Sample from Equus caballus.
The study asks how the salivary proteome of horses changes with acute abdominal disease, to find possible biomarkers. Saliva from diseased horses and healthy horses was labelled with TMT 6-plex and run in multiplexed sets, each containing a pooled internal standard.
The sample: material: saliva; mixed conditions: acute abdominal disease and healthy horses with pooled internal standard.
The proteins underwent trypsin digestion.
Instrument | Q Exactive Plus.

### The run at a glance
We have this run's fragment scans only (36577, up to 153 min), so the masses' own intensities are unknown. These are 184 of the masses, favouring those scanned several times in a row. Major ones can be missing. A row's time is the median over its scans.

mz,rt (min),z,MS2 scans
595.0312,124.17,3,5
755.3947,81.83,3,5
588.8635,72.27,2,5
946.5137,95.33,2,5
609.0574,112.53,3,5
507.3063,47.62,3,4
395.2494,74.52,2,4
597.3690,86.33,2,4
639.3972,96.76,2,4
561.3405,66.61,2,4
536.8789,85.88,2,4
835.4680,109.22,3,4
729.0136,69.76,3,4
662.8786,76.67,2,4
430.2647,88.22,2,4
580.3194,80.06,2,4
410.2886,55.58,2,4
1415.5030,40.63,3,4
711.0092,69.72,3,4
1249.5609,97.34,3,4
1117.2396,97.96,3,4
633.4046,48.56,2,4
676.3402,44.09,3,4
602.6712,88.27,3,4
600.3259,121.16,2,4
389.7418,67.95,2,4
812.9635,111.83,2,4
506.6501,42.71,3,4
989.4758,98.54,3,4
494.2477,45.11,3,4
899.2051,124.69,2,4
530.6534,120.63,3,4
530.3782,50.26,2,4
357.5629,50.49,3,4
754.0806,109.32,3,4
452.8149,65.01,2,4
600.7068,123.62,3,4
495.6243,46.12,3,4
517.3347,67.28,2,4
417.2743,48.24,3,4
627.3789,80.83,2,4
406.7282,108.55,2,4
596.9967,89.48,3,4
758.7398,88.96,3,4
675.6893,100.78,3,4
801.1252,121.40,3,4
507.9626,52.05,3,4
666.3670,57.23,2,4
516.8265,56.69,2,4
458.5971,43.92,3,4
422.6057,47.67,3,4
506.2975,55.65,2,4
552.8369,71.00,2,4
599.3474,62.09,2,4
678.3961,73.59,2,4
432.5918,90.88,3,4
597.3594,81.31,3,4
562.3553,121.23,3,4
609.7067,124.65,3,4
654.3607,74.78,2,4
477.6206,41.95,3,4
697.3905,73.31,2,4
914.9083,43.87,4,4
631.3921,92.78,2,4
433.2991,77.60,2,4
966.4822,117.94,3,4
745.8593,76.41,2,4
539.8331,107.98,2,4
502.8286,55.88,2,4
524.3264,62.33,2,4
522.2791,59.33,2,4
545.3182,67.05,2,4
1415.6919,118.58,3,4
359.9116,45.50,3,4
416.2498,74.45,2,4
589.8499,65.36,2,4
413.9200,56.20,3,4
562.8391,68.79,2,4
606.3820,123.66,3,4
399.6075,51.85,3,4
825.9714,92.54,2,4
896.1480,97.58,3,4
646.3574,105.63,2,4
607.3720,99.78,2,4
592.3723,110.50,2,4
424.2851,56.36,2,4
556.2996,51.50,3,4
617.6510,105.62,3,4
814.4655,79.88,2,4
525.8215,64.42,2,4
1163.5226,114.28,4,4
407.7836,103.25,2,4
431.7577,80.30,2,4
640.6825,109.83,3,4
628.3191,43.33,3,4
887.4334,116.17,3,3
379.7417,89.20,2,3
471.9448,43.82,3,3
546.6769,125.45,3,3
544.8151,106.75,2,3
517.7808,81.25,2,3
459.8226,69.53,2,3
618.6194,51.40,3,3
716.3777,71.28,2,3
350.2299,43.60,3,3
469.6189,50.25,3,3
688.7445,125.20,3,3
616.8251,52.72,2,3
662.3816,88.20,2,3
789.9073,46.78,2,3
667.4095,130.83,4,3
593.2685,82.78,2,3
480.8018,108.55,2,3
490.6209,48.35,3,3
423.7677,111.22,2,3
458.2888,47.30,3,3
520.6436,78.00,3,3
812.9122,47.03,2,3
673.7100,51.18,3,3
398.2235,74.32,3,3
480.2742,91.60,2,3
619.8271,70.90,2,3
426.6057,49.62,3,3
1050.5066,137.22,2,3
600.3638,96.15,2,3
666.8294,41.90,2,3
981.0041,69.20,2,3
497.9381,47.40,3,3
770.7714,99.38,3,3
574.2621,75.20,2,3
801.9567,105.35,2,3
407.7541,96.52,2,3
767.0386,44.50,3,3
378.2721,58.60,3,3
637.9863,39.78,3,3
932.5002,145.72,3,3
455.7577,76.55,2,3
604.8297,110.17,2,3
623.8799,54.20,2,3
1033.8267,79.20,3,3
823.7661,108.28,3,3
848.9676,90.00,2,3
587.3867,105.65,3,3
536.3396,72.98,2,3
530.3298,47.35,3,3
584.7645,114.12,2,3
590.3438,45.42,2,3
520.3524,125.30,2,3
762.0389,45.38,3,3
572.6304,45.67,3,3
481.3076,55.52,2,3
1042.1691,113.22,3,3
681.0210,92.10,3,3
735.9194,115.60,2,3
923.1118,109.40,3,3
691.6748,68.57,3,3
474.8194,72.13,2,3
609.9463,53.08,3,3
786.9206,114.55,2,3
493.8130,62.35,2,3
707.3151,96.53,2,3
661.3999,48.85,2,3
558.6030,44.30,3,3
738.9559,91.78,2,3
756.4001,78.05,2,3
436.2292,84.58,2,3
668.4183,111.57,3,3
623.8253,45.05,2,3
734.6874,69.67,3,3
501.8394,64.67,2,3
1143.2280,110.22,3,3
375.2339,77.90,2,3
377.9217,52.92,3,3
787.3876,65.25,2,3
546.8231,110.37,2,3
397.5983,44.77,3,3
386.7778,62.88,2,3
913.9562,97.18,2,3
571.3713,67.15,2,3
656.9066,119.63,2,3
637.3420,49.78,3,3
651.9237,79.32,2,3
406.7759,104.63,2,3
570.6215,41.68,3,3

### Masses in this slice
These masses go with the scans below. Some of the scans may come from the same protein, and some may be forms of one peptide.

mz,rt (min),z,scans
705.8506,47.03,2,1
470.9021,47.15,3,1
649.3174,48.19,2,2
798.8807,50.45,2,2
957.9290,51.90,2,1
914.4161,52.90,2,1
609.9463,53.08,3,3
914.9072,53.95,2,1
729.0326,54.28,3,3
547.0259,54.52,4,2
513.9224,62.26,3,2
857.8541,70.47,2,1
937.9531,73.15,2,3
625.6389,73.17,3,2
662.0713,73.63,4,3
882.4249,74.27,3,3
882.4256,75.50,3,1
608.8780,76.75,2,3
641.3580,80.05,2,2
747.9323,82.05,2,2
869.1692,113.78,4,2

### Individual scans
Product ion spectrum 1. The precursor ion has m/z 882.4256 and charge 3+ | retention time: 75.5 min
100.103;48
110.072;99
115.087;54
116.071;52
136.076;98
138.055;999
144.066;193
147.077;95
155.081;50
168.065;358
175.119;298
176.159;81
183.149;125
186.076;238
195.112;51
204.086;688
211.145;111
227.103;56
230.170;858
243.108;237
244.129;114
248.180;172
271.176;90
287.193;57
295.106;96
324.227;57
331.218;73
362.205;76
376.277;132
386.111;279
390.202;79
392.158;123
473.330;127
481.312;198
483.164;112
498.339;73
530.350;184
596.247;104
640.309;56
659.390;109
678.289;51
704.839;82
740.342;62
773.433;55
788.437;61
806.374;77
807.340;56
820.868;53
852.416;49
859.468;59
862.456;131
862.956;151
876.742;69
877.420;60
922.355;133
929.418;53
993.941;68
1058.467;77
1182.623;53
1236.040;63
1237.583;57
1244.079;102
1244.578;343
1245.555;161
Sequences that fit:
1. [+229.1629]-C[+57.0215]C[+57.0215]GAEDK[+229.1629]EAC[+57.0215]FAEEGPK[+229.1629]	99%
Protein: a variant or close relative of Albumin (ALB, P35747)
Peak assignments: [(230.17, "whole tag"), (362.21, "a1"), (376.28, "y1"), (390.20, "b1"), (473.33, "y2"), (530.35, "y3"), (640.31, "b7²⁺"), (659.39, "y4"), (678.29, "b4"), (704.84, "b8²⁺"), (740.34, "b9²⁺"), (788.44, "y5"), (807.34, "b5"), (859.47, "y6"), (862.46, "y11²⁺"), (862.96, "y11²⁺ 13C"), (876.74, "precursor-NH3³⁺"), (922.36, "b6"), (929.42, "b12²⁺"), (993.94, "b13²⁺"), (1058.47, "b14²⁺")]

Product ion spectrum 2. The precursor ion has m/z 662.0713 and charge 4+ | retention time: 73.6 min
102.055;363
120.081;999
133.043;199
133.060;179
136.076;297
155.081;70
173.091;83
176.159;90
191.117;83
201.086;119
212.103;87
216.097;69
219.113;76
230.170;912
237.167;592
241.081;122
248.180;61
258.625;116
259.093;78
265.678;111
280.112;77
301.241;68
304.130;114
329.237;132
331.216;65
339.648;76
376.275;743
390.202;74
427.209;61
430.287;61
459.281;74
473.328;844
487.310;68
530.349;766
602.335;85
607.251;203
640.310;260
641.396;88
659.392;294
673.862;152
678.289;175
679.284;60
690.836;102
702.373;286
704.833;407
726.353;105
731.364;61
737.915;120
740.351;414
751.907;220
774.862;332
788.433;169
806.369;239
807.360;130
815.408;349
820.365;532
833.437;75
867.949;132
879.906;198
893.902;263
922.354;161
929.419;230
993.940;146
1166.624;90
The same neutral mass as scan 1, in a different charge state, but 2 min earlier. Shared peaks include that scan's b9²⁺, b12²⁺, b13²⁺, y1, y2, y3, y4 and y5.
Sequences that fit:
1. [+229.1629]-C[+57.0215]C[+57.0215]GAEDK[+229.1629]EAC[+57.0215]FAEEGPK[+229.1629]	99%
Protein: a variant or close relative of Albumin (ALB, P35747)
Peak assignments: [(102.06, "E immonium"), (120.08, "F immonium"), (133.04, "C(cam) immonium"), (155.08, "internal GP"), (173.09, "internal AE-CO"), (191.12, "internal FA-CO"), (201.09, "internal AE"), (219.11, "internal FA"), (230.17, "whole tag"), (237.17, "y2²⁺"), (241.08, "internal EE-H2O"), (259.09, "internal EE"), (265.68, "y3²⁺"), (376.28, "y1"), (390.20, "b1"), (473.33, "y2"), (487.31, "internal K[+229.1629]E"), (530.35, "y3"), (602.34, "internal EDK[+229.1629]"), (607.25, "b3"), (640.31, "b7²⁺"), (659.39, "y4"), (678.29, "b4"), (704.83, "b8²⁺"), (740.35, "b9²⁺"), (788.43, "y5"), (820.37, "b10²⁺"), (893.90, "b11²⁺"), (922.35, "b6"), (929.42, "b12²⁺"), (993.94, "b13²⁺")]

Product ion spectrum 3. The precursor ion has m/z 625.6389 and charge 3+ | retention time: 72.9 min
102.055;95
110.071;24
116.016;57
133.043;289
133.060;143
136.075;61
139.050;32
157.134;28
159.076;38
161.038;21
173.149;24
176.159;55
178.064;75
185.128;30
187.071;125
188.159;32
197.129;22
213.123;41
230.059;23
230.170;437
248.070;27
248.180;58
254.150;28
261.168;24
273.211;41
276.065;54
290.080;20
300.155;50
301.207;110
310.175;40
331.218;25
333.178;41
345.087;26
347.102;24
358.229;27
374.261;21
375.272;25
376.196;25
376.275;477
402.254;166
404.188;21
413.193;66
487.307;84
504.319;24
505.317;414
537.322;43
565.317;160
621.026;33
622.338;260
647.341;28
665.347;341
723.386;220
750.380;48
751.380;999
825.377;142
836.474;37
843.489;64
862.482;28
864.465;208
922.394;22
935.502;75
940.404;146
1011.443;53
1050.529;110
Sequences that fit:
1. [+229.1629]-ATYGELADC[+57.0215]C[+57.0215]EK[+229.1629]	99%
Protein: Albumin (ALB, P35747)
Peak assignments: [(102.06, "E immonium"), (133.04, "C(cam) immonium"), (136.08, "Y immonium"), (157.13, "internal LA-CO"), (159.08, "internal GE-CO"), (185.13, "internal LA"), (187.07, "internal GE"), (230.17, "whole tag"), (248.07, "internal DC[+57.0215]-CO"), (273.21, "a1"), (276.07, "internal DC[+57.0215]"), (290.08, "internal C[+57.0215]E"), (300.16, "internal GEL"), (301.21, "b1"), (333.18, "y3²⁺"), (347.10, "internal ADC[+57.0215]"), (374.26, "a2"), (376.28, "y1"), (402.25, "b2"), (404.19, "y4-H2O²⁺"), (413.19, "y4²⁺"), (487.31, "y2-H2O"), (505.32, "y2"), (537.32, "a3"), (565.32, "b3"), (622.34, "b4"), (647.34, "y3-H2O"), (665.35, "y3"), (723.39, "a5"), (751.38, "b5"), (825.38, "y4"), (836.47, "a6"), (864.47, "b6"), (922.39, "y5-H2O"), (935.50, "b7"), (940.40, "y5"), (1011.44, "y6"), (1050.53, "b8")]

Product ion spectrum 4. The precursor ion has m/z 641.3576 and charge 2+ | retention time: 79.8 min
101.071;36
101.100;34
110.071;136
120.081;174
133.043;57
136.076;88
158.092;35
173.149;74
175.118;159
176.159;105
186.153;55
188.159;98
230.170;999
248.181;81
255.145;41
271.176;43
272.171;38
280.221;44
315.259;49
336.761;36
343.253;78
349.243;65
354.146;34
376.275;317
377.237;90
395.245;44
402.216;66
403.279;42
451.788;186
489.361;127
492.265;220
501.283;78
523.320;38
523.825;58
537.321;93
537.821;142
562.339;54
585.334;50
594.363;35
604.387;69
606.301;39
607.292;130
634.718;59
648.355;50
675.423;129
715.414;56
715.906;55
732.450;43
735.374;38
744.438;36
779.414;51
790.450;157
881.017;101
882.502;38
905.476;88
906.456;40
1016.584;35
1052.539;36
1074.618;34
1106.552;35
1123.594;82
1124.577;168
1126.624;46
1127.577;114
Sequences that fit:
1. [+229.1629]-FN[+0.9840]DLGEK[+229.1629]	99%
Protein: Albumin (ALB, P35747)
Peak assignments: [(120.08, "F immonium"), (230.17, "whole tag"), (349.24, "a1"), (376.28, "y1"), (377.24, "b1"), (492.27, "b2"), (562.34, "y3"), (607.29, "b3"), (675.42, "y4"), (790.45, "y5"), (905.48, "y6")]

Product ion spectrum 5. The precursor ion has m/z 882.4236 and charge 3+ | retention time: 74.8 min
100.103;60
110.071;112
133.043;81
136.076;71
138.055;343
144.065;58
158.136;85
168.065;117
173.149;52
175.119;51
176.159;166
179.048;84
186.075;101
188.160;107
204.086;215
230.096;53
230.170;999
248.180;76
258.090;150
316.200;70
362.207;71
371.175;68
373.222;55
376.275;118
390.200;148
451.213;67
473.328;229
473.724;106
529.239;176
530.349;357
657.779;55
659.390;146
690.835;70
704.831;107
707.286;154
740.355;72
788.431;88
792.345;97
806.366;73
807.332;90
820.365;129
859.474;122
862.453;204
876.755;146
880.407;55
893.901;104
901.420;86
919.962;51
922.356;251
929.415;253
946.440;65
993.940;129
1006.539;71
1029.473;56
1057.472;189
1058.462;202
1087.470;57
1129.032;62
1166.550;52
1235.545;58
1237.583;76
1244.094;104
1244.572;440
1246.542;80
Same precursor as scan 1. Recurring here: scan 1's b14²⁺, y1, y2, y3, y4, y5, y6 and y11²⁺.
Sequences that fit:
1. [+229.1629]-C[+57.0215]C[+57.0215]GAEDK[+229.1629]EAC[+57.0215]FAEEGPK[+229.1629]	99%
Protein: a variant or close relative of Albumin (ALB, P35747)
Peak assignments: [(133.04, "C(cam) immonium"), (230.17, "whole tag"), (362.21, "a1"), (376.28, "y1"), (390.20, "b1"), (473.33, "y2"), (530.35, "y3"), (659.39, "y4"), (704.83, "b8²⁺"), (740.36, "b9²⁺"), (788.43, "y5"), (807.33, "b5"), (820.37, "b10²⁺"), (859.47, "y6"), (862.45, "y11²⁺"), (876.76, "precursor-NH3³⁺"), (893.90, "b11²⁺"), (919.96, "y12²⁺"), (922.36, "b6"), (929.42, "b12²⁺"), (993.94, "b13²⁺"), (1006.54, "y7"), (1058.46, "b14²⁺")]

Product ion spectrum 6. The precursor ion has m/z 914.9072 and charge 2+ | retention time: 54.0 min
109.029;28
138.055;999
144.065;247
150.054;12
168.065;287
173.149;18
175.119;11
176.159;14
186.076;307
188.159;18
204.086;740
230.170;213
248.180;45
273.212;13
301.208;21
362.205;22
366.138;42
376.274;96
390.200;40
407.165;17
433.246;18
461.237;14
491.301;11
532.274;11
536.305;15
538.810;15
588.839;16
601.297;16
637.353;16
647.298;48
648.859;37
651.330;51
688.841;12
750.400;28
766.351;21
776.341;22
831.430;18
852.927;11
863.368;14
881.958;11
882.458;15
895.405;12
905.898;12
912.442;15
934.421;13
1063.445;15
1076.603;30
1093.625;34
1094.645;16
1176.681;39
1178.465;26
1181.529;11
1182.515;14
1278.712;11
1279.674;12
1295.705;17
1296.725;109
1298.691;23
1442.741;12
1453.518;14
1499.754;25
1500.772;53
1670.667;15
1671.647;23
Sequences that fit:
1. [+229.1629]-C[+57.0215]AADESAEN[+0.9840]C[+57.0215]DK[+229.1629]	90%
Protein: Albumin (ALB, P35747)
Peak assignments: [(230.17, "whole tag"), (362.21, "a1"), (376.27, "y1"), (390.20, "b1"), (433.25, "a2"), (461.24, "b2"), (491.30, "y2"), (532.27, "b3"), (647.30, "b4"), (651.33, "y3"), (766.35, "y4"), (776.34, "b5"), (863.37, "b6"), (895.41, "y5"), (905.90, "precursor-H2O²⁺"), (934.42, "b7"), (1063.45, "b8"), (1178.47, "b9"), (1182.52, "y8"), (1453.52, "b11")]

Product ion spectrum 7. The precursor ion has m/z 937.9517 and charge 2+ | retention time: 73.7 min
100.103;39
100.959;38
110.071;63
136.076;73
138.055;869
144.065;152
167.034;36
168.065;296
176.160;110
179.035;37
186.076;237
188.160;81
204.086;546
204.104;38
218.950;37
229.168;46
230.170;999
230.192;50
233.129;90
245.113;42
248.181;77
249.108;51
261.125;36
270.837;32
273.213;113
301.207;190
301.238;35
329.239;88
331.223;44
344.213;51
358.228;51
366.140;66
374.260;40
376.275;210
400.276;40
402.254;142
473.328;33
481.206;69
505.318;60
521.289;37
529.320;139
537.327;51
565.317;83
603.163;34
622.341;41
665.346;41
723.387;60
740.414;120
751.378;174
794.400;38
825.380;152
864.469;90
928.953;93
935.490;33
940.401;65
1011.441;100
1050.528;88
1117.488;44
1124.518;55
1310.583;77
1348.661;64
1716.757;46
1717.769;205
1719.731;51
Same neutral mass as scan 3, in a different charge state. The peaks in common include that scan's b7, b8, y1, y2, y3, y4, y5 and y6.
Sequences that fit:
1. [+229.1629]-ATYGELADC[+57.0215]C[+57.0215]EK[+229.1629]	99%
Protein: Albumin (ALB, P35747)
Peak assignments: [(136.08, "Y immonium"), (230.17, "whole tag"), (273.21, "a1"), (301.21, "b1"), (374.26, "a2"), (376.28, "y1"), (402.25, "b2"), (505.32, "y2"), (537.33, "a3"), (565.32, "b3"), (622.34, "b4"), (665.35, "y3"), (723.39, "a5"), (751.38, "b5"), (825.38, "y4"), (864.47, "b6"), (928.95, "precursor-H2O²⁺"), (935.49, "b7"), (940.40, "y5"), (1011.44, "y6"), (1050.53, "b8"), (1124.52, "y7"), (1310.58, "y9")]

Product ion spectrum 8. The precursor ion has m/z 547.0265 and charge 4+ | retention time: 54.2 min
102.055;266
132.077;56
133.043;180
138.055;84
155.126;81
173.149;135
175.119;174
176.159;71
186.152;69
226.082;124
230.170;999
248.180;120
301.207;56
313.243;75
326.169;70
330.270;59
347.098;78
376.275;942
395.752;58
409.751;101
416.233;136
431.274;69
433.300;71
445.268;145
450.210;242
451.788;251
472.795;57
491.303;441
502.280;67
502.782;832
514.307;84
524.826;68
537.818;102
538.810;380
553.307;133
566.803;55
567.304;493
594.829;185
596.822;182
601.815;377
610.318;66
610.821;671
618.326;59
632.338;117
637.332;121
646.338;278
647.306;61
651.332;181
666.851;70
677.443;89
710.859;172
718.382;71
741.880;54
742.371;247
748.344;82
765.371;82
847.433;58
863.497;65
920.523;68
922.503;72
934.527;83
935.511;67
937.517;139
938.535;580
Against scan 6, this peptide measures about 356.28 Da heavier. The peaks in common include scan 6's y1, y2 and y3.
Sequences that fit:
1. [+229.1629]-K[+229.1629]C[+57.0215]AADESAENC[+57.0215]DK[+229.1629]	99%
Protein: Albumin (ALB, P35747)
Peak assignments: [(102.06, "E immonium"), (133.04, "C(cam) immonium"), (230.17, "whole tag"), (326.17, "y3²⁺"), (376.28, "y1"), (409.75, "b3²⁺"), (445.27, "b4²⁺"), (491.30, "y2"), (502.78, "b5²⁺"), (567.30, "b6²⁺"), (601.82, "b7-H2O²⁺"), (610.82, "b7²⁺"), (637.33, "b8-H2O²⁺"), (646.34, "b8²⁺"), (651.33, "y3"), (710.86, "b9²⁺"), (748.34, "y4-NH3"), (765.37, "y4")]

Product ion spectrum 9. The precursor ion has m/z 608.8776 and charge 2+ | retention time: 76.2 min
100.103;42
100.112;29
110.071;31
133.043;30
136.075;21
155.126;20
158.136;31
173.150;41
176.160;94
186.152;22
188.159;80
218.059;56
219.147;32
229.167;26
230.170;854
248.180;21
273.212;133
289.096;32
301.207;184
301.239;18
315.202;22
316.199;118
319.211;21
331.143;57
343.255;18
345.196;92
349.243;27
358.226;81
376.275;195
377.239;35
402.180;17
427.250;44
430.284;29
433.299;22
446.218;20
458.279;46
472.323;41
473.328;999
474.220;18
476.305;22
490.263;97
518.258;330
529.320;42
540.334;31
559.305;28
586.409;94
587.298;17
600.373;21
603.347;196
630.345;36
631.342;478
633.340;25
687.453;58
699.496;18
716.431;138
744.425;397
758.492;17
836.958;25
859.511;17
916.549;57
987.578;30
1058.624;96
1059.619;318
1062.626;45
Sequences that fit:
1. [+229.1629]-AGC[+57.0215]LIPK[+229.1629]	98%
Protein: a variant or close relative of Albumin (ALB, P35747)
Peak assignments: [(133.04, "C(cam) immonium"), (218.06, "internal GC[+57.0215]"), (230.17, "whole tag"), (273.21, "a1"), (301.21, "b1"), (331.14, "internal GC[+57.0215]L"), (358.23, "b2"), (376.28, "y1"), (473.33, "y2"), (490.26, "a3"), (518.26, "b3"), (586.41, "y3"), (603.35, "a4"), (631.34, "b4"), (699.50, "y4"), (716.43, "a5"), (744.43, "b5"), (916.55, "y6")]

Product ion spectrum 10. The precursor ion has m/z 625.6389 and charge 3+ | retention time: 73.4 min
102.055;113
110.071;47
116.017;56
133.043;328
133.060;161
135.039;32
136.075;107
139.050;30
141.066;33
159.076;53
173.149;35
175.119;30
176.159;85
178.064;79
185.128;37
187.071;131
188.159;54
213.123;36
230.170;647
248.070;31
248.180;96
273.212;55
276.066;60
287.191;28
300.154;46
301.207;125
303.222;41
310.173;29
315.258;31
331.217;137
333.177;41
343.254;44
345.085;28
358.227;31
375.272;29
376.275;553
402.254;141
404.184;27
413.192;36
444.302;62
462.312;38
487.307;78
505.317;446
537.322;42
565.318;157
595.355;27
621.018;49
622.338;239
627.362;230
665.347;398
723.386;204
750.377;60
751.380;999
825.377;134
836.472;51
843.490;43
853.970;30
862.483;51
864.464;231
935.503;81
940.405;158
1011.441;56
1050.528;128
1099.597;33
Same precursor as scan 3. Recurring here: scan 3's y1, y2, y3, y3²⁺, y4, y4²⁺, y5 and y6.
Sequences that fit:
1. [+229.1629]-ATYGELADC[+57.0215]C[+57.0215]EK[+229.1629]	99%
Protein: Albumin (ALB, P35747)
Peak assignments: [(102.06, "E immonium"), (133.04, "C(cam) immonium"), (136.08, "Y immonium"), (159.08, "internal GE-CO"), (185.13, "internal LA"), (187.07, "internal GE"), (230.17, "whole tag"), (248.07, "internal DC[+57.0215]-CO"), (273.21, "a1"), (276.07, "internal DC[+57.0215]"), (300.15, "internal GEL"), (301.21, "b1"), (333.18, "y3²⁺"), (376.28, "y1"), (402.25, "b2"), (404.18, "y4-H2O²⁺"), (413.19, "y4²⁺"), (487.31, "y2-H2O"), (505.32, "y2"), (537.32, "a3"), (565.32, "b3"), (622.34, "b4"), (665.35, "y3"), (723.39, "a5"), (751.38, "b5"), (825.38, "y4"), (836.47, "a6"), (864.46, "b6"), (935.50, "b7"), (940.41, "y5"), (1011.44, "y6"), (1050.53, "b8")]

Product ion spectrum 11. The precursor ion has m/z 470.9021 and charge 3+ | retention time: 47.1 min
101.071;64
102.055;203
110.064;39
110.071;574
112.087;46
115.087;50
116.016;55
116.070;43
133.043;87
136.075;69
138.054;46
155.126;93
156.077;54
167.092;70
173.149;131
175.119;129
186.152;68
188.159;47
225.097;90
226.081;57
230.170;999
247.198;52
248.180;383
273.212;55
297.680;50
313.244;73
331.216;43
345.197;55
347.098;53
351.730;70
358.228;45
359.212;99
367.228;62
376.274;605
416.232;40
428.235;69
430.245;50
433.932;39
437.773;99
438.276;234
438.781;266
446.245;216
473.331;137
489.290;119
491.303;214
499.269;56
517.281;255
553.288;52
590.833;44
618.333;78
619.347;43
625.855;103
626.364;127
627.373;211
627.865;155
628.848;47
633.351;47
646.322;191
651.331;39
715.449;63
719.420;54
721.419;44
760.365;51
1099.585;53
Against scan 8, the neutral mass is about 774.39 Da lighter. Recurring here: scan 8's y1, y2 and y3.
Sequences that fit:
1. [+229.1629]-ESAENC[+57.0215]DK[+229.1629]	99%
Protein: Albumin (ALB, P35747)
Peak assignments: [(102.06, "E immonium"), (133.04, "C(cam) immonium"), (230.17, "whole tag"), (331.22, "a1"), (359.21, "b1"), (376.27, "y1"), (428.24, "b2-H2O"), (446.25, "b2"), (489.29, "a3"), (491.30, "y2"), (499.27, "b3-H2O"), (517.28, "b3"), (646.32, "b4"), (651.33, "y3"), (760.37, "b5")]

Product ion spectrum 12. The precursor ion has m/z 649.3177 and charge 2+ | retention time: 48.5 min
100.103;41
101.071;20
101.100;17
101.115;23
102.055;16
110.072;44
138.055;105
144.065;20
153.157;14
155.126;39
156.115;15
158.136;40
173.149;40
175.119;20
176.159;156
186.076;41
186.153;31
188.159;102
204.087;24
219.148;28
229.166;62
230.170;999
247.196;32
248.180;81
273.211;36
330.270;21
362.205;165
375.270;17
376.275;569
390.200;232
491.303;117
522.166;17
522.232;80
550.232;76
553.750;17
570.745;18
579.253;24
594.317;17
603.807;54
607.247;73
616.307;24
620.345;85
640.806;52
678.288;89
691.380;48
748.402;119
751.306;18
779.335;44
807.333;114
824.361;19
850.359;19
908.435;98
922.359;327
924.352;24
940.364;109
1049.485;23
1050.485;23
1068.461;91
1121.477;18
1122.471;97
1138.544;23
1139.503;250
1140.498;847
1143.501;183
Against scan 5, this peptide measures about 1347.63 Da lighter. Shared peaks include that scan's b1, b5, b6 and y1.
Sequences that fit:
1. [+229.1629]-C[+57.0215]C[+57.0215]GAEDK[+229.1629]	99%
Protein: a variant or close relative of Albumin (ALB, P35747)
Peak assignments: [(102.06, "E immonium"), (230.17, "whole tag"), (362.21, "a1"), (376.28, "y1"), (390.20, "b1"), (491.30, "y2"), (522.23, "a2"), (550.23, "b2"), (579.25, "a3"), (607.25, "b3"), (620.35, "y3"), (640.81, "precursor-NH3²⁺"), (678.29, "b4"), (691.38, "y4"), (748.40, "y5"), (779.34, "a5"), (807.33, "b5"), (908.44, "y6"), (922.36, "b6")]

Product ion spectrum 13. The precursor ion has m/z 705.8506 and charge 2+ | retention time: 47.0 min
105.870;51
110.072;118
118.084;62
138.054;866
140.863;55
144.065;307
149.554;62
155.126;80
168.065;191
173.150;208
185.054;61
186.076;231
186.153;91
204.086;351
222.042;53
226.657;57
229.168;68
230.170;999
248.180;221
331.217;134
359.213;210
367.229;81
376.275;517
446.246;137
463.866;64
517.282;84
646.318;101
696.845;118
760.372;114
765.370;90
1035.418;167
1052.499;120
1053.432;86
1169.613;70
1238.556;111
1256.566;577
The same neutral mass as scan 11, in a different charge state and at about the same time. The peaks in common include that scan's b1, b2, b3, b4, b5 and y1.
Sequences that fit:
1. [+229.1629]-ESAENC[+57.0215]DK[+229.1629]	99%
Protein: Albumin (ALB, P35747)
Peak assignments: [(230.17, "whole tag"), (331.22, "a1"), (359.21, "b1"), (376.28, "y1"), (446.25, "b2"), (517.28, "b3"), (646.32, "b4"), (696.85, "precursor-H2O²⁺"), (760.37, "b5"), (765.37, "y4"), (1035.42, "b7"), (1052.50, "y7")]

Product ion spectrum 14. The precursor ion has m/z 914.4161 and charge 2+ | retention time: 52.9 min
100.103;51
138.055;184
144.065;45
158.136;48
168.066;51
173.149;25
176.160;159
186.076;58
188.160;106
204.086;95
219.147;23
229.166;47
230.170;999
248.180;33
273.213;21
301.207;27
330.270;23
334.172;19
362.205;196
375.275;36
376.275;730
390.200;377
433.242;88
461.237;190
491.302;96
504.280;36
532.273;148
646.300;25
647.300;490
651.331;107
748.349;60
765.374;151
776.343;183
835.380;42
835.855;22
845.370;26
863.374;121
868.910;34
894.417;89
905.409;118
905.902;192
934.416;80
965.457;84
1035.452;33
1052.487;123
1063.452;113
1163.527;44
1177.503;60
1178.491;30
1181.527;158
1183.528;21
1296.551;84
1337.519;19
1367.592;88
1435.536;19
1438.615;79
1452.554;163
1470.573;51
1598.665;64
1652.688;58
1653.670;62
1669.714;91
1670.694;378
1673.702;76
Against scan 6, this peptide measures about 0.98 Da lighter. The peaks in common include that scan's b4, b5, b6, b7, b8, y1, y2 and y3. Shifted by that mass: that scan's b9 to 1177.50, b11 to 1452.55, y4 to 765.37, y5 to 894.42, y8 to 1181.53.
Sequences that fit:
1. [+229.1629]-C[+57.0215]AADESAENC[+57.0215]DK[+229.1629]	99%
Protein: Albumin (ALB, P35747)
Peak assignments: [(230.17, "whole tag"), (362.21, "a1"), (376.28, "y1"), (390.20, "b1"), (433.24, "a2"), (461.24, "b2"), (491.30, "y2"), (504.28, "a3"), (532.27, "b3"), (647.30, "b4"), (651.33, "y3"), (748.35, "y4-NH3"), (765.37, "y4"), (776.34, "b5"), (835.38, "a6"), (845.37, "b6-H2O"), (863.37, "b6"), (894.42, "y5"), (905.41, "precursor-H2O²⁺"), (905.90, "precursor-NH3²⁺"), (934.42, "b7"), (965.46, "y6"), (1035.45, "y7-NH3"), (1052.49, "y7"), (1063.45, "b8"), (1163.53, "y8-H2O"), (1177.50, "b9"), (1181.53, "y8"), (1296.55, "y9"), (1337.52, "b10"), (1367.59, "y10"), (1435.54, "b11-NH3"), (1452.55, "b11")]

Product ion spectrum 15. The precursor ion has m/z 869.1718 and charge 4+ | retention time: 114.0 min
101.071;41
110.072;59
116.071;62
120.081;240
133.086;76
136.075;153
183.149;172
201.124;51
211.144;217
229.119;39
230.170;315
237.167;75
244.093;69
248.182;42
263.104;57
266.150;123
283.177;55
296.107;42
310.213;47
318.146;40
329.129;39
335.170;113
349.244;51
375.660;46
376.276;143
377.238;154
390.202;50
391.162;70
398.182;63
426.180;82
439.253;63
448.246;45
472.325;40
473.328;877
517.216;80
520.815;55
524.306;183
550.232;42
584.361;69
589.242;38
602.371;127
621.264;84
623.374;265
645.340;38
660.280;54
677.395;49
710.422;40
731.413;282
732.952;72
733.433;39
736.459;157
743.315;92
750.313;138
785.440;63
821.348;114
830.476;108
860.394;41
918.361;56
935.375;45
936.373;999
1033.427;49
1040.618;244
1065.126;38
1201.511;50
Sequences that fit:
1. [+229.1629]-C[+57.0215]C[+57.0215]AEADPPAC[+57.0215]YATVFDQFTPLVEEPK[+229.1629]	90%
Protein: a variant or close relative of Albumin (ALB, P35747)
Peak assignments: [(101.07, "Q immonium"), (120.08, "F immonium"), (136.08, "Y immonium"), (183.15, "internal PL-CO"), (201.12, "internal TV"), (211.14, "internal PL"), (229.12, "internal VE"), (230.17, "whole tag"), (237.17, "y2²⁺"), (244.09, "internal DQ"), (263.10, "internal FD"), (266.15, "internal PPA"), (310.21, "internal PLV"), (329.13, "internal PAC[+57.0215]"), (376.28, "y1"), (390.20, "b1"), (391.16, "internal FDQ"), (426.18, "internal PPAC[+57.0215]"), (439.25, "internal PLVE"), (473.33, "y2"), (520.82, "y7²⁺"), (550.23, "b2"), (584.36, "y3-H2O"), (589.24, "internal PPAC[+57.0215]Y"), (602.37, "y3"), (621.26, "b3"), (660.28, "internal PPAC[+57.0215]YA"), (731.41, "y4"), (750.31, "b4"), (821.35, "b5"), (830.48, "y5"), (918.36, "b6-H2O"), (936.37, "b6"), (1033.43, "b7"), (1040.62, "y7"), (1201.51, "b9")]

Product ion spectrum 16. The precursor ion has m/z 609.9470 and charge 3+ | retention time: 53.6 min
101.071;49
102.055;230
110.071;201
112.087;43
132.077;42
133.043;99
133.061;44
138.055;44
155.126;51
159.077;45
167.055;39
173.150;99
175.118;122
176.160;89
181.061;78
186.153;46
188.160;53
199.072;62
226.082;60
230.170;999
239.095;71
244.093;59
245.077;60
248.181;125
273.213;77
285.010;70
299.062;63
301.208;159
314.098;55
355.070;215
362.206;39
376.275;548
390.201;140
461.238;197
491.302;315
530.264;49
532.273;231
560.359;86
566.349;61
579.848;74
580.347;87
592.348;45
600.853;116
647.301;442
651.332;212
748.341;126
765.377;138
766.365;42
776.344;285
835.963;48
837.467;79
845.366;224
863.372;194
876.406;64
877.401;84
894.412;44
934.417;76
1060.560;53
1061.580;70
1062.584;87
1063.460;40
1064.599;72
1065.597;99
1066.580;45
Same neutral mass as scan 14, in a different charge state. Shared peaks include scan 14's b6, b7, b8, y1, y2, y3, y4 and y5.
Sequences that fit:
1. [+229.1629]-C[+57.0215]AADESAENC[+57.0215]DK[+229.1629]	99%
Protein: Albumin (ALB, P35747)
Peak assignments: [(102.06, "E immonium"), (133.04, "C(cam) immonium"), (159.08, "internal SA"), (226.08, "internal EN-H2O"), (230.17, "whole tag"), (244.09, "internal EN"), (245.08, "internal DE"), (362.21, "a1"), (376.28, "y1"), (390.20, "b1"), (461.24, "b2"), (491.30, "y2"), (532.27, "b3"), (647.30, "b4"), (651.33, "y3"), (748.34, "y4-NH3"), (765.38, "y4"), (776.34, "b5"), (845.37, "b6-H2O"), (863.37, "b6"), (876.41, "y5-H2O"), (894.41, "y5"), (934.42, "b7"), (1063.46, "b8")]

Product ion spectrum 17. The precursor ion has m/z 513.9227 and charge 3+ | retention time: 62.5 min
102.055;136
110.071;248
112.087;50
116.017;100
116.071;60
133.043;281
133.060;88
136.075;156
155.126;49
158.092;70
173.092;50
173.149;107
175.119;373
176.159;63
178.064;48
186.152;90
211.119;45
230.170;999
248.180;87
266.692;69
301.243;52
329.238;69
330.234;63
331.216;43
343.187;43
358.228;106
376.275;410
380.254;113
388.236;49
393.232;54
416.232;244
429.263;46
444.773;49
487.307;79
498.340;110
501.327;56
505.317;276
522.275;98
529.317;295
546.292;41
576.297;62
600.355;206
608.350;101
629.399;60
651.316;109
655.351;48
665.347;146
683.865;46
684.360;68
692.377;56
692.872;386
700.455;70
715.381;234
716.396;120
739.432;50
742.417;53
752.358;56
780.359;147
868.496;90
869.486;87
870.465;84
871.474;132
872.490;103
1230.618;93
Compared with scan 7, this peptide measures about 335.14 Da lighter. Recurring here: that scan's y1, y2 and y3. Moved by the same mass: that scan's b5 to 416.23 (b2 here), b6 to 529.32 (b3 here), b7 to 600.36 (b4 here), b8 to 715.38 (b5 here).
Sequences that fit:
1. [+229.1629]-GELADC[+57.0215]C[+57.0215]EK[+229.1629]	99%
Protein: Albumin (ALB, P35747)
Peak assignments: [(102.06, "E immonium"), (133.04, "C(cam) immonium"), (230.17, "whole tag"), (376.28, "y1"), (388.24, "a2"), (416.23, "b2"), (487.31, "y2-H2O"), (501.33, "a3"), (505.32, "y2"), (529.32, "b3"), (600.36, "b4"), (665.35, "y3"), (715.38, "b5")]

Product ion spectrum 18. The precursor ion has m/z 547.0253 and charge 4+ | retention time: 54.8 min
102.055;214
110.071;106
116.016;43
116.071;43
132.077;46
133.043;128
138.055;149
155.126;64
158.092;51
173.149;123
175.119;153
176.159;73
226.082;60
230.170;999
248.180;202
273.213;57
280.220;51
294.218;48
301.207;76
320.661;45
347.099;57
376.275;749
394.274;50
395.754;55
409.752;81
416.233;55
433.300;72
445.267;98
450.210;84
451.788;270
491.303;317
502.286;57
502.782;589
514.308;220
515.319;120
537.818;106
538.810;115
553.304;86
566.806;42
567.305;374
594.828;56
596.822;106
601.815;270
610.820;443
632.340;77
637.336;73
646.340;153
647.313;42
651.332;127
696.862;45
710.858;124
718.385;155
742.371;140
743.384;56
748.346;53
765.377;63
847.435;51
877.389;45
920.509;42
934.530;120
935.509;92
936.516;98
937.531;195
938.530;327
The same precursor as scan 8. The peaks in common include that scan's b6²⁺, b7²⁺, b8²⁺, b9²⁺, y1, y2, y3 and y4.
Sequences that fit:
1. [+229.1629]-K[+229.1629]C[+57.0215]AADESAENC[+57.0215]DK[+229.1629]	99%
Protein: Albumin (ALB, P35747)
Peak assignments: [(102.06, "E immonium"), (133.04, "C(cam) immonium"), (230.17, "whole tag"), (294.22, "b1²⁺"), (376.28, "y1"), (409.75, "b3²⁺"), (445.27, "b4²⁺"), (491.30, "y2"), (502.78, "b5²⁺"), (567.31, "b6²⁺"), (601.82, "b7-H2O²⁺"), (610.82, "b7²⁺"), (637.34, "b8-H2O²⁺"), (646.34, "b8²⁺"), (651.33, "y3"), (710.86, "b9²⁺"), (748.35, "y4-NH3"), (765.38, "y4"), (877.39, "y5-NH3")]

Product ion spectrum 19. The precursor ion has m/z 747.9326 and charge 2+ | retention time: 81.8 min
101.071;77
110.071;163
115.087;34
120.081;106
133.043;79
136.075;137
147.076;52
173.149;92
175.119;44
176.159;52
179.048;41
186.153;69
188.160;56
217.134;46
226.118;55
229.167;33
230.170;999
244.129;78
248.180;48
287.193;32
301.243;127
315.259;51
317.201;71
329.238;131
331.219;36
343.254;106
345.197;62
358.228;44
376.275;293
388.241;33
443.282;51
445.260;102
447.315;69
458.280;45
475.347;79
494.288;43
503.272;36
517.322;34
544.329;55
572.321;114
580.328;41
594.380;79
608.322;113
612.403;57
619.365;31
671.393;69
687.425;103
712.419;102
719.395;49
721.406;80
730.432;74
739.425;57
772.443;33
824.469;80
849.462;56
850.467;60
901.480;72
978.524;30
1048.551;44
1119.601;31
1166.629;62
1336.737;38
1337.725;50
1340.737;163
Sequences that fit:
1. [+229.1629]-VNEVTEFAK[+229.1629]	99%
Protein: Albumin (ALB, P35747)
Peak assignments: [(120.08, "F immonium"), (230.17, "whole tag"), (301.24, "a1"), (329.24, "b1"), (376.28, "y1"), (443.28, "b2"), (447.32, "y2"), (544.33, "a3"), (572.32, "b3"), (594.38, "y3"), (671.39, "b4"), (739.43, "precursor-NH3²⁺"), (772.44, "b5"), (824.47, "y5"), (901.48, "b6"), (1048.55, "b7"), (1119.60, "b8"), (1166.63, "y8")]

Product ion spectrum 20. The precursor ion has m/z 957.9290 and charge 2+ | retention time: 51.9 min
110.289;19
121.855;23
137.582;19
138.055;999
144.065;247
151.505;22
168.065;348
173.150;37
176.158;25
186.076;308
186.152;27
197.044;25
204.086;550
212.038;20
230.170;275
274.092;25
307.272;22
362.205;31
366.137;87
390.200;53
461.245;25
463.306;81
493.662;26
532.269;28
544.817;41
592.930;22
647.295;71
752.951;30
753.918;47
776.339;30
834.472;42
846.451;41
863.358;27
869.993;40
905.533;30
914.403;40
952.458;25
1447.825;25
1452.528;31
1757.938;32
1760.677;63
Compared with scan 16, the neutral mass is about 87.02 Da heavier. The peaks in common include that scan's b1, b2, b3, b4, b5 and b6. Moved by the same mass: that scan's y1 to 463.31 (y2 here).
Sequences that fit:
1. [+229.1629]-C[+57.0215]AADESAENC[+57.0215]DK[+229.1629]S	75%
2. something else	25%
Protein: Albumin (ALB, P35747), if the peptide is right
Peak assignments: [(230.17, "whole tag"), (362.21, "a1"), (390.20, "b1"), (461.25, "b2"), (463.31, "y2"), (532.27, "b3"), (647.30, "b4"), (776.34, "b5"), (863.36, "b6"), (1452.53, "b11")]

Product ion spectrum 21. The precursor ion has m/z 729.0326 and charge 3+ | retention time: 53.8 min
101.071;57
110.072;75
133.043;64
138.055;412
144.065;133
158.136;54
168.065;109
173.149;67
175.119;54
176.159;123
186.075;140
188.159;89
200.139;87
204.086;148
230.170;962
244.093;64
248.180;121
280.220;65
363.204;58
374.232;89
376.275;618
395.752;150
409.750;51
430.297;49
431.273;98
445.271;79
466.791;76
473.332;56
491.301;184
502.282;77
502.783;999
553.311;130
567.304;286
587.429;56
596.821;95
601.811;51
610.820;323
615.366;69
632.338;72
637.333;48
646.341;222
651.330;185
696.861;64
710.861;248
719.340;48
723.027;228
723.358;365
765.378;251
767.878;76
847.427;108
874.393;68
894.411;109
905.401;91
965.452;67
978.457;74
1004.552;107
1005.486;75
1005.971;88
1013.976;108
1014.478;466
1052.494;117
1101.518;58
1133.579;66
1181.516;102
The same neutral mass as scan 8, in a different charge state and at about the same time. Recurring here: scan 8's b6²⁺, b7²⁺, b8²⁺, b9²⁺, y1, y2, y3 and y4.
Sequences that fit:
1. [+229.1629]-K[+229.1629]C[+57.0215]AADESAENC[+57.0215]DK[+229.1629]	99%
Protein: Albumin (ALB, P35747)
Peak assignments: [(133.04, "C(cam) immonium"), (230.17, "whole tag"), (244.09, "internal EN"), (374.23, "b2²⁺"), (376.28, "y1"), (409.75, "b3²⁺"), (445.27, "b4²⁺"), (491.30, "y2"), (502.78, "b5²⁺"), (567.30, "b6²⁺"), (587.43, "b1"), (601.81, "b7-H2O²⁺"), (610.82, "b7²⁺"), (637.33, "b8-H2O²⁺"), (646.34, "b8²⁺"), (651.33, "y3"), (710.86, "b9²⁺"), (723.03, "precursor-H2O³⁺"), (723.36, "precursor-NH3³⁺"), (765.38, "y4"), (767.88, "b10²⁺"), (894.41, "y5"), (905.40, "b12²⁺"), (965.45, "y6"), (1004.55, "b5"), (1052.49, "y7"), (1181.52, "y8")]

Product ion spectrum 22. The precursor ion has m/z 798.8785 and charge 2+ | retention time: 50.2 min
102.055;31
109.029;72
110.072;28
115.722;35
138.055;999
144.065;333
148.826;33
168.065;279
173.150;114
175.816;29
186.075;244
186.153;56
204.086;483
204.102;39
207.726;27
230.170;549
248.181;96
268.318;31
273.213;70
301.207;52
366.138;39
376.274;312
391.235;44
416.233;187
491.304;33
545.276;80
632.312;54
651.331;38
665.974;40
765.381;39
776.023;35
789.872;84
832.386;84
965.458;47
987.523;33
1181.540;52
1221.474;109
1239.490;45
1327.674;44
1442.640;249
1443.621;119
Relative to scan 13, this peptide measures about 186.06 Da heavier. Recurring here: scan 13's y1 and y4. Shifted by that mass: scan 13's b1 to 545.28 (b3 here), b2 to 632.31 (b4 here), b4 to 832.39 (b6 here), b7 to 1221.47 (b9 here).
Sequences that fit:
1. [+229.1629]-ADESAENC[+57.0215]DK[+229.1629]	99%
Protein: Albumin (ALB, P35747)
Peak assignments: [(102.06, "E immonium"), (230.17, "whole tag"), (273.21, "a1"), (301.21, "b1"), (376.27, "y1"), (416.23, "b2"), (491.30, "y2"), (545.28, "b3"), (632.31, "b4"), (651.33, "y3"), (765.38, "y4"), (789.87, "precursor-H2O²⁺"), (832.39, "b6"), (965.46, "y6"), (1181.54, "y8"), (1221.47, "b9")]

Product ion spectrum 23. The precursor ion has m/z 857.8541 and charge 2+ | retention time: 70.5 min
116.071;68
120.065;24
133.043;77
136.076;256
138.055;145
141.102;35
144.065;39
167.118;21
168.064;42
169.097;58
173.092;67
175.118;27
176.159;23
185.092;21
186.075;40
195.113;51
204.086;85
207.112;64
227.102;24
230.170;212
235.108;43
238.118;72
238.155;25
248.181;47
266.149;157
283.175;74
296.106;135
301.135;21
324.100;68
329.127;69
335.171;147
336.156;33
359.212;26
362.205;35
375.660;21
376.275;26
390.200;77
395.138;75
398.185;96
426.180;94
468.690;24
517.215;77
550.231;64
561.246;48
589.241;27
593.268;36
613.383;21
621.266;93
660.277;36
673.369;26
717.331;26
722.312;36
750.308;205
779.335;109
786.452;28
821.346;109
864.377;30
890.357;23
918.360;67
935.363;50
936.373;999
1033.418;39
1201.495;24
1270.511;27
Against scan 15, this peptide measures about 1758.96 Da lighter. The peaks in common include that scan's b1, b2, b3, b4, b5, b6 and b7.
Sequences that fit:
1. [+229.1629]-C[+57.0215]C[+57.0215]AEADPPAC[+57.0215]YAT	99%
Protein: a variant or close relative of Albumin (ALB, P35747)
Peak assignments: [(120.07, "y1"), (133.04, "C(cam) immonium"), (136.08, "Y immonium"), (141.10, "internal PA-CO"), (167.12, "internal PP-CO"), (169.10, "internal PA"), (173.09, "y2-H2O"), (195.11, "internal PP"), (207.11, "internal YA-CO"), (230.17, "whole tag"), (235.11, "internal YA"), (266.15, "internal PPA"), (296.11, "internal C[+57.0215]Y-CO"), (324.10, "internal C[+57.0215]Y"), (329.13, "internal PAC[+57.0215]"), (336.16, "y3-H2O"), (362.21, "a1"), (390.20, "b1"), (395.14, "internal AC[+57.0215]Y"), (426.18, "internal PPAC[+57.0215]"), (550.23, "b2"), (589.24, "internal PPAC[+57.0215]Y"), (593.27, "a3"), (621.27, "b3"), (660.28, "internal PPAC[+57.0215]YA"), (722.31, "a4"), (750.31, "b4"), (779.34, "y7"), (821.35, "b5"), (918.36, "b6-H2O"), (936.37, "b6"), (1033.42, "b7")]

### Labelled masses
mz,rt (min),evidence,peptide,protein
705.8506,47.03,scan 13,[+229.1629]-ESAENC[+57.0215]DK[+229.1629],ALB
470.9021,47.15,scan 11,[+229.1629]-ESAENC[+57.0215]DK[+229.1629],ALB
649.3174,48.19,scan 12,[+229.1629]-C[+57.0215]C[+57.0215]GAEDK[+229.1629],a variant or close relative of ALB
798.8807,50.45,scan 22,[+229.1629]-ADESAENC[+57.0215]DK[+229.1629],ALB
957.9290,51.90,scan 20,[+229.1629]-C[+57.0215]AADESAENC[+57.0215]DK[+229.1629]S (uncertain),"ALB, if the peptide is right"
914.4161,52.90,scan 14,[+229.1629]-C[+57.0215]AADESAENC[+57.0215]DK[+229.1629],ALB
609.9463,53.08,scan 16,[+229.1629]-C[+57.0215]AADESAENC[+57.0215]DK[+229.1629],ALB
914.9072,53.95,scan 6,[+229.1629]-C[+57.0215]AADESAEN[+0.9840]C[+57.0215]DK[+229.1629],ALB
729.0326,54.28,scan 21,[+229.1629]-K[+229.1629]C[+57.0215]AADESAENC[+57.0215]DK[+229.1629],ALB
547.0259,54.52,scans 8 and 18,[+229.1629]-K[+229.1629]C[+57.0215]AADESAENC[+57.0215]DK[+229.1629],ALB
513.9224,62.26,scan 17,[+229.1629]-GELADC[+57.0215]C[+57.0215]EK[+229.1629],ALB
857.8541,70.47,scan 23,[+229.1629]-C[+57.0215]C[+57.0215]AEADPPAC[+57.0215]YAT,a variant or close relative of ALB
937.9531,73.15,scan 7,[+229.1629]-ATYGELADC[+57.0215]C[+57.0215]EK[+229.1629],ALB
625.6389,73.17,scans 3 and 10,[+229.1629]-ATYGELADC[+57.0215]C[+57.0215]EK[+229.1629],ALB
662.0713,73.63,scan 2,[+229.1629]-C[+57.0215]C[+57.0215]GAEDK[+229.1629]EAC[+57.0215]FAEEGPK[+229.1629],a variant or close relative of ALB
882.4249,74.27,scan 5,[+229.1629]-C[+57.0215]C[+57.0215]GAEDK[+229.1629]EAC[+57.0215]FAEEGPK[+229.1629],a variant or close relative of ALB
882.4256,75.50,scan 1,[+229.1629]-C[+57.0215]C[+57.0215]GAEDK[+229.1629]EAC[+57.0215]FAEEGPK[+229.1629],a variant or close relative of ALB
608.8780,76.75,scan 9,[+229.1629]-AGC[+57.0215]LIPK[+229.1629],a variant or close relative of ALB
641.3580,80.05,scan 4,[+229.1629]-FN[+0.9840]DLGEK[+229.1629],ALB
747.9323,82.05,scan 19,[+229.1629]-VNEVTEFAK[+229.1629],ALB
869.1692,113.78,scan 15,[+229.1629]-C[+57.0215]C[+57.0215]AEADPPAC[+57.0215]YATVFDQFTPLVEEPK[+229.1629],a variant or close relative of ALB

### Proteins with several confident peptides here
- Scans 1, 2, 3, 4, 5, 6, 7, 8, 9, 10, 11, 12, 13, 14, 15, 16, 17, 18, 19, 21, 22 and 23: 13 peptides of Albumin (ALB, P35747) or of its close relatives. Scan 20 may belong here too.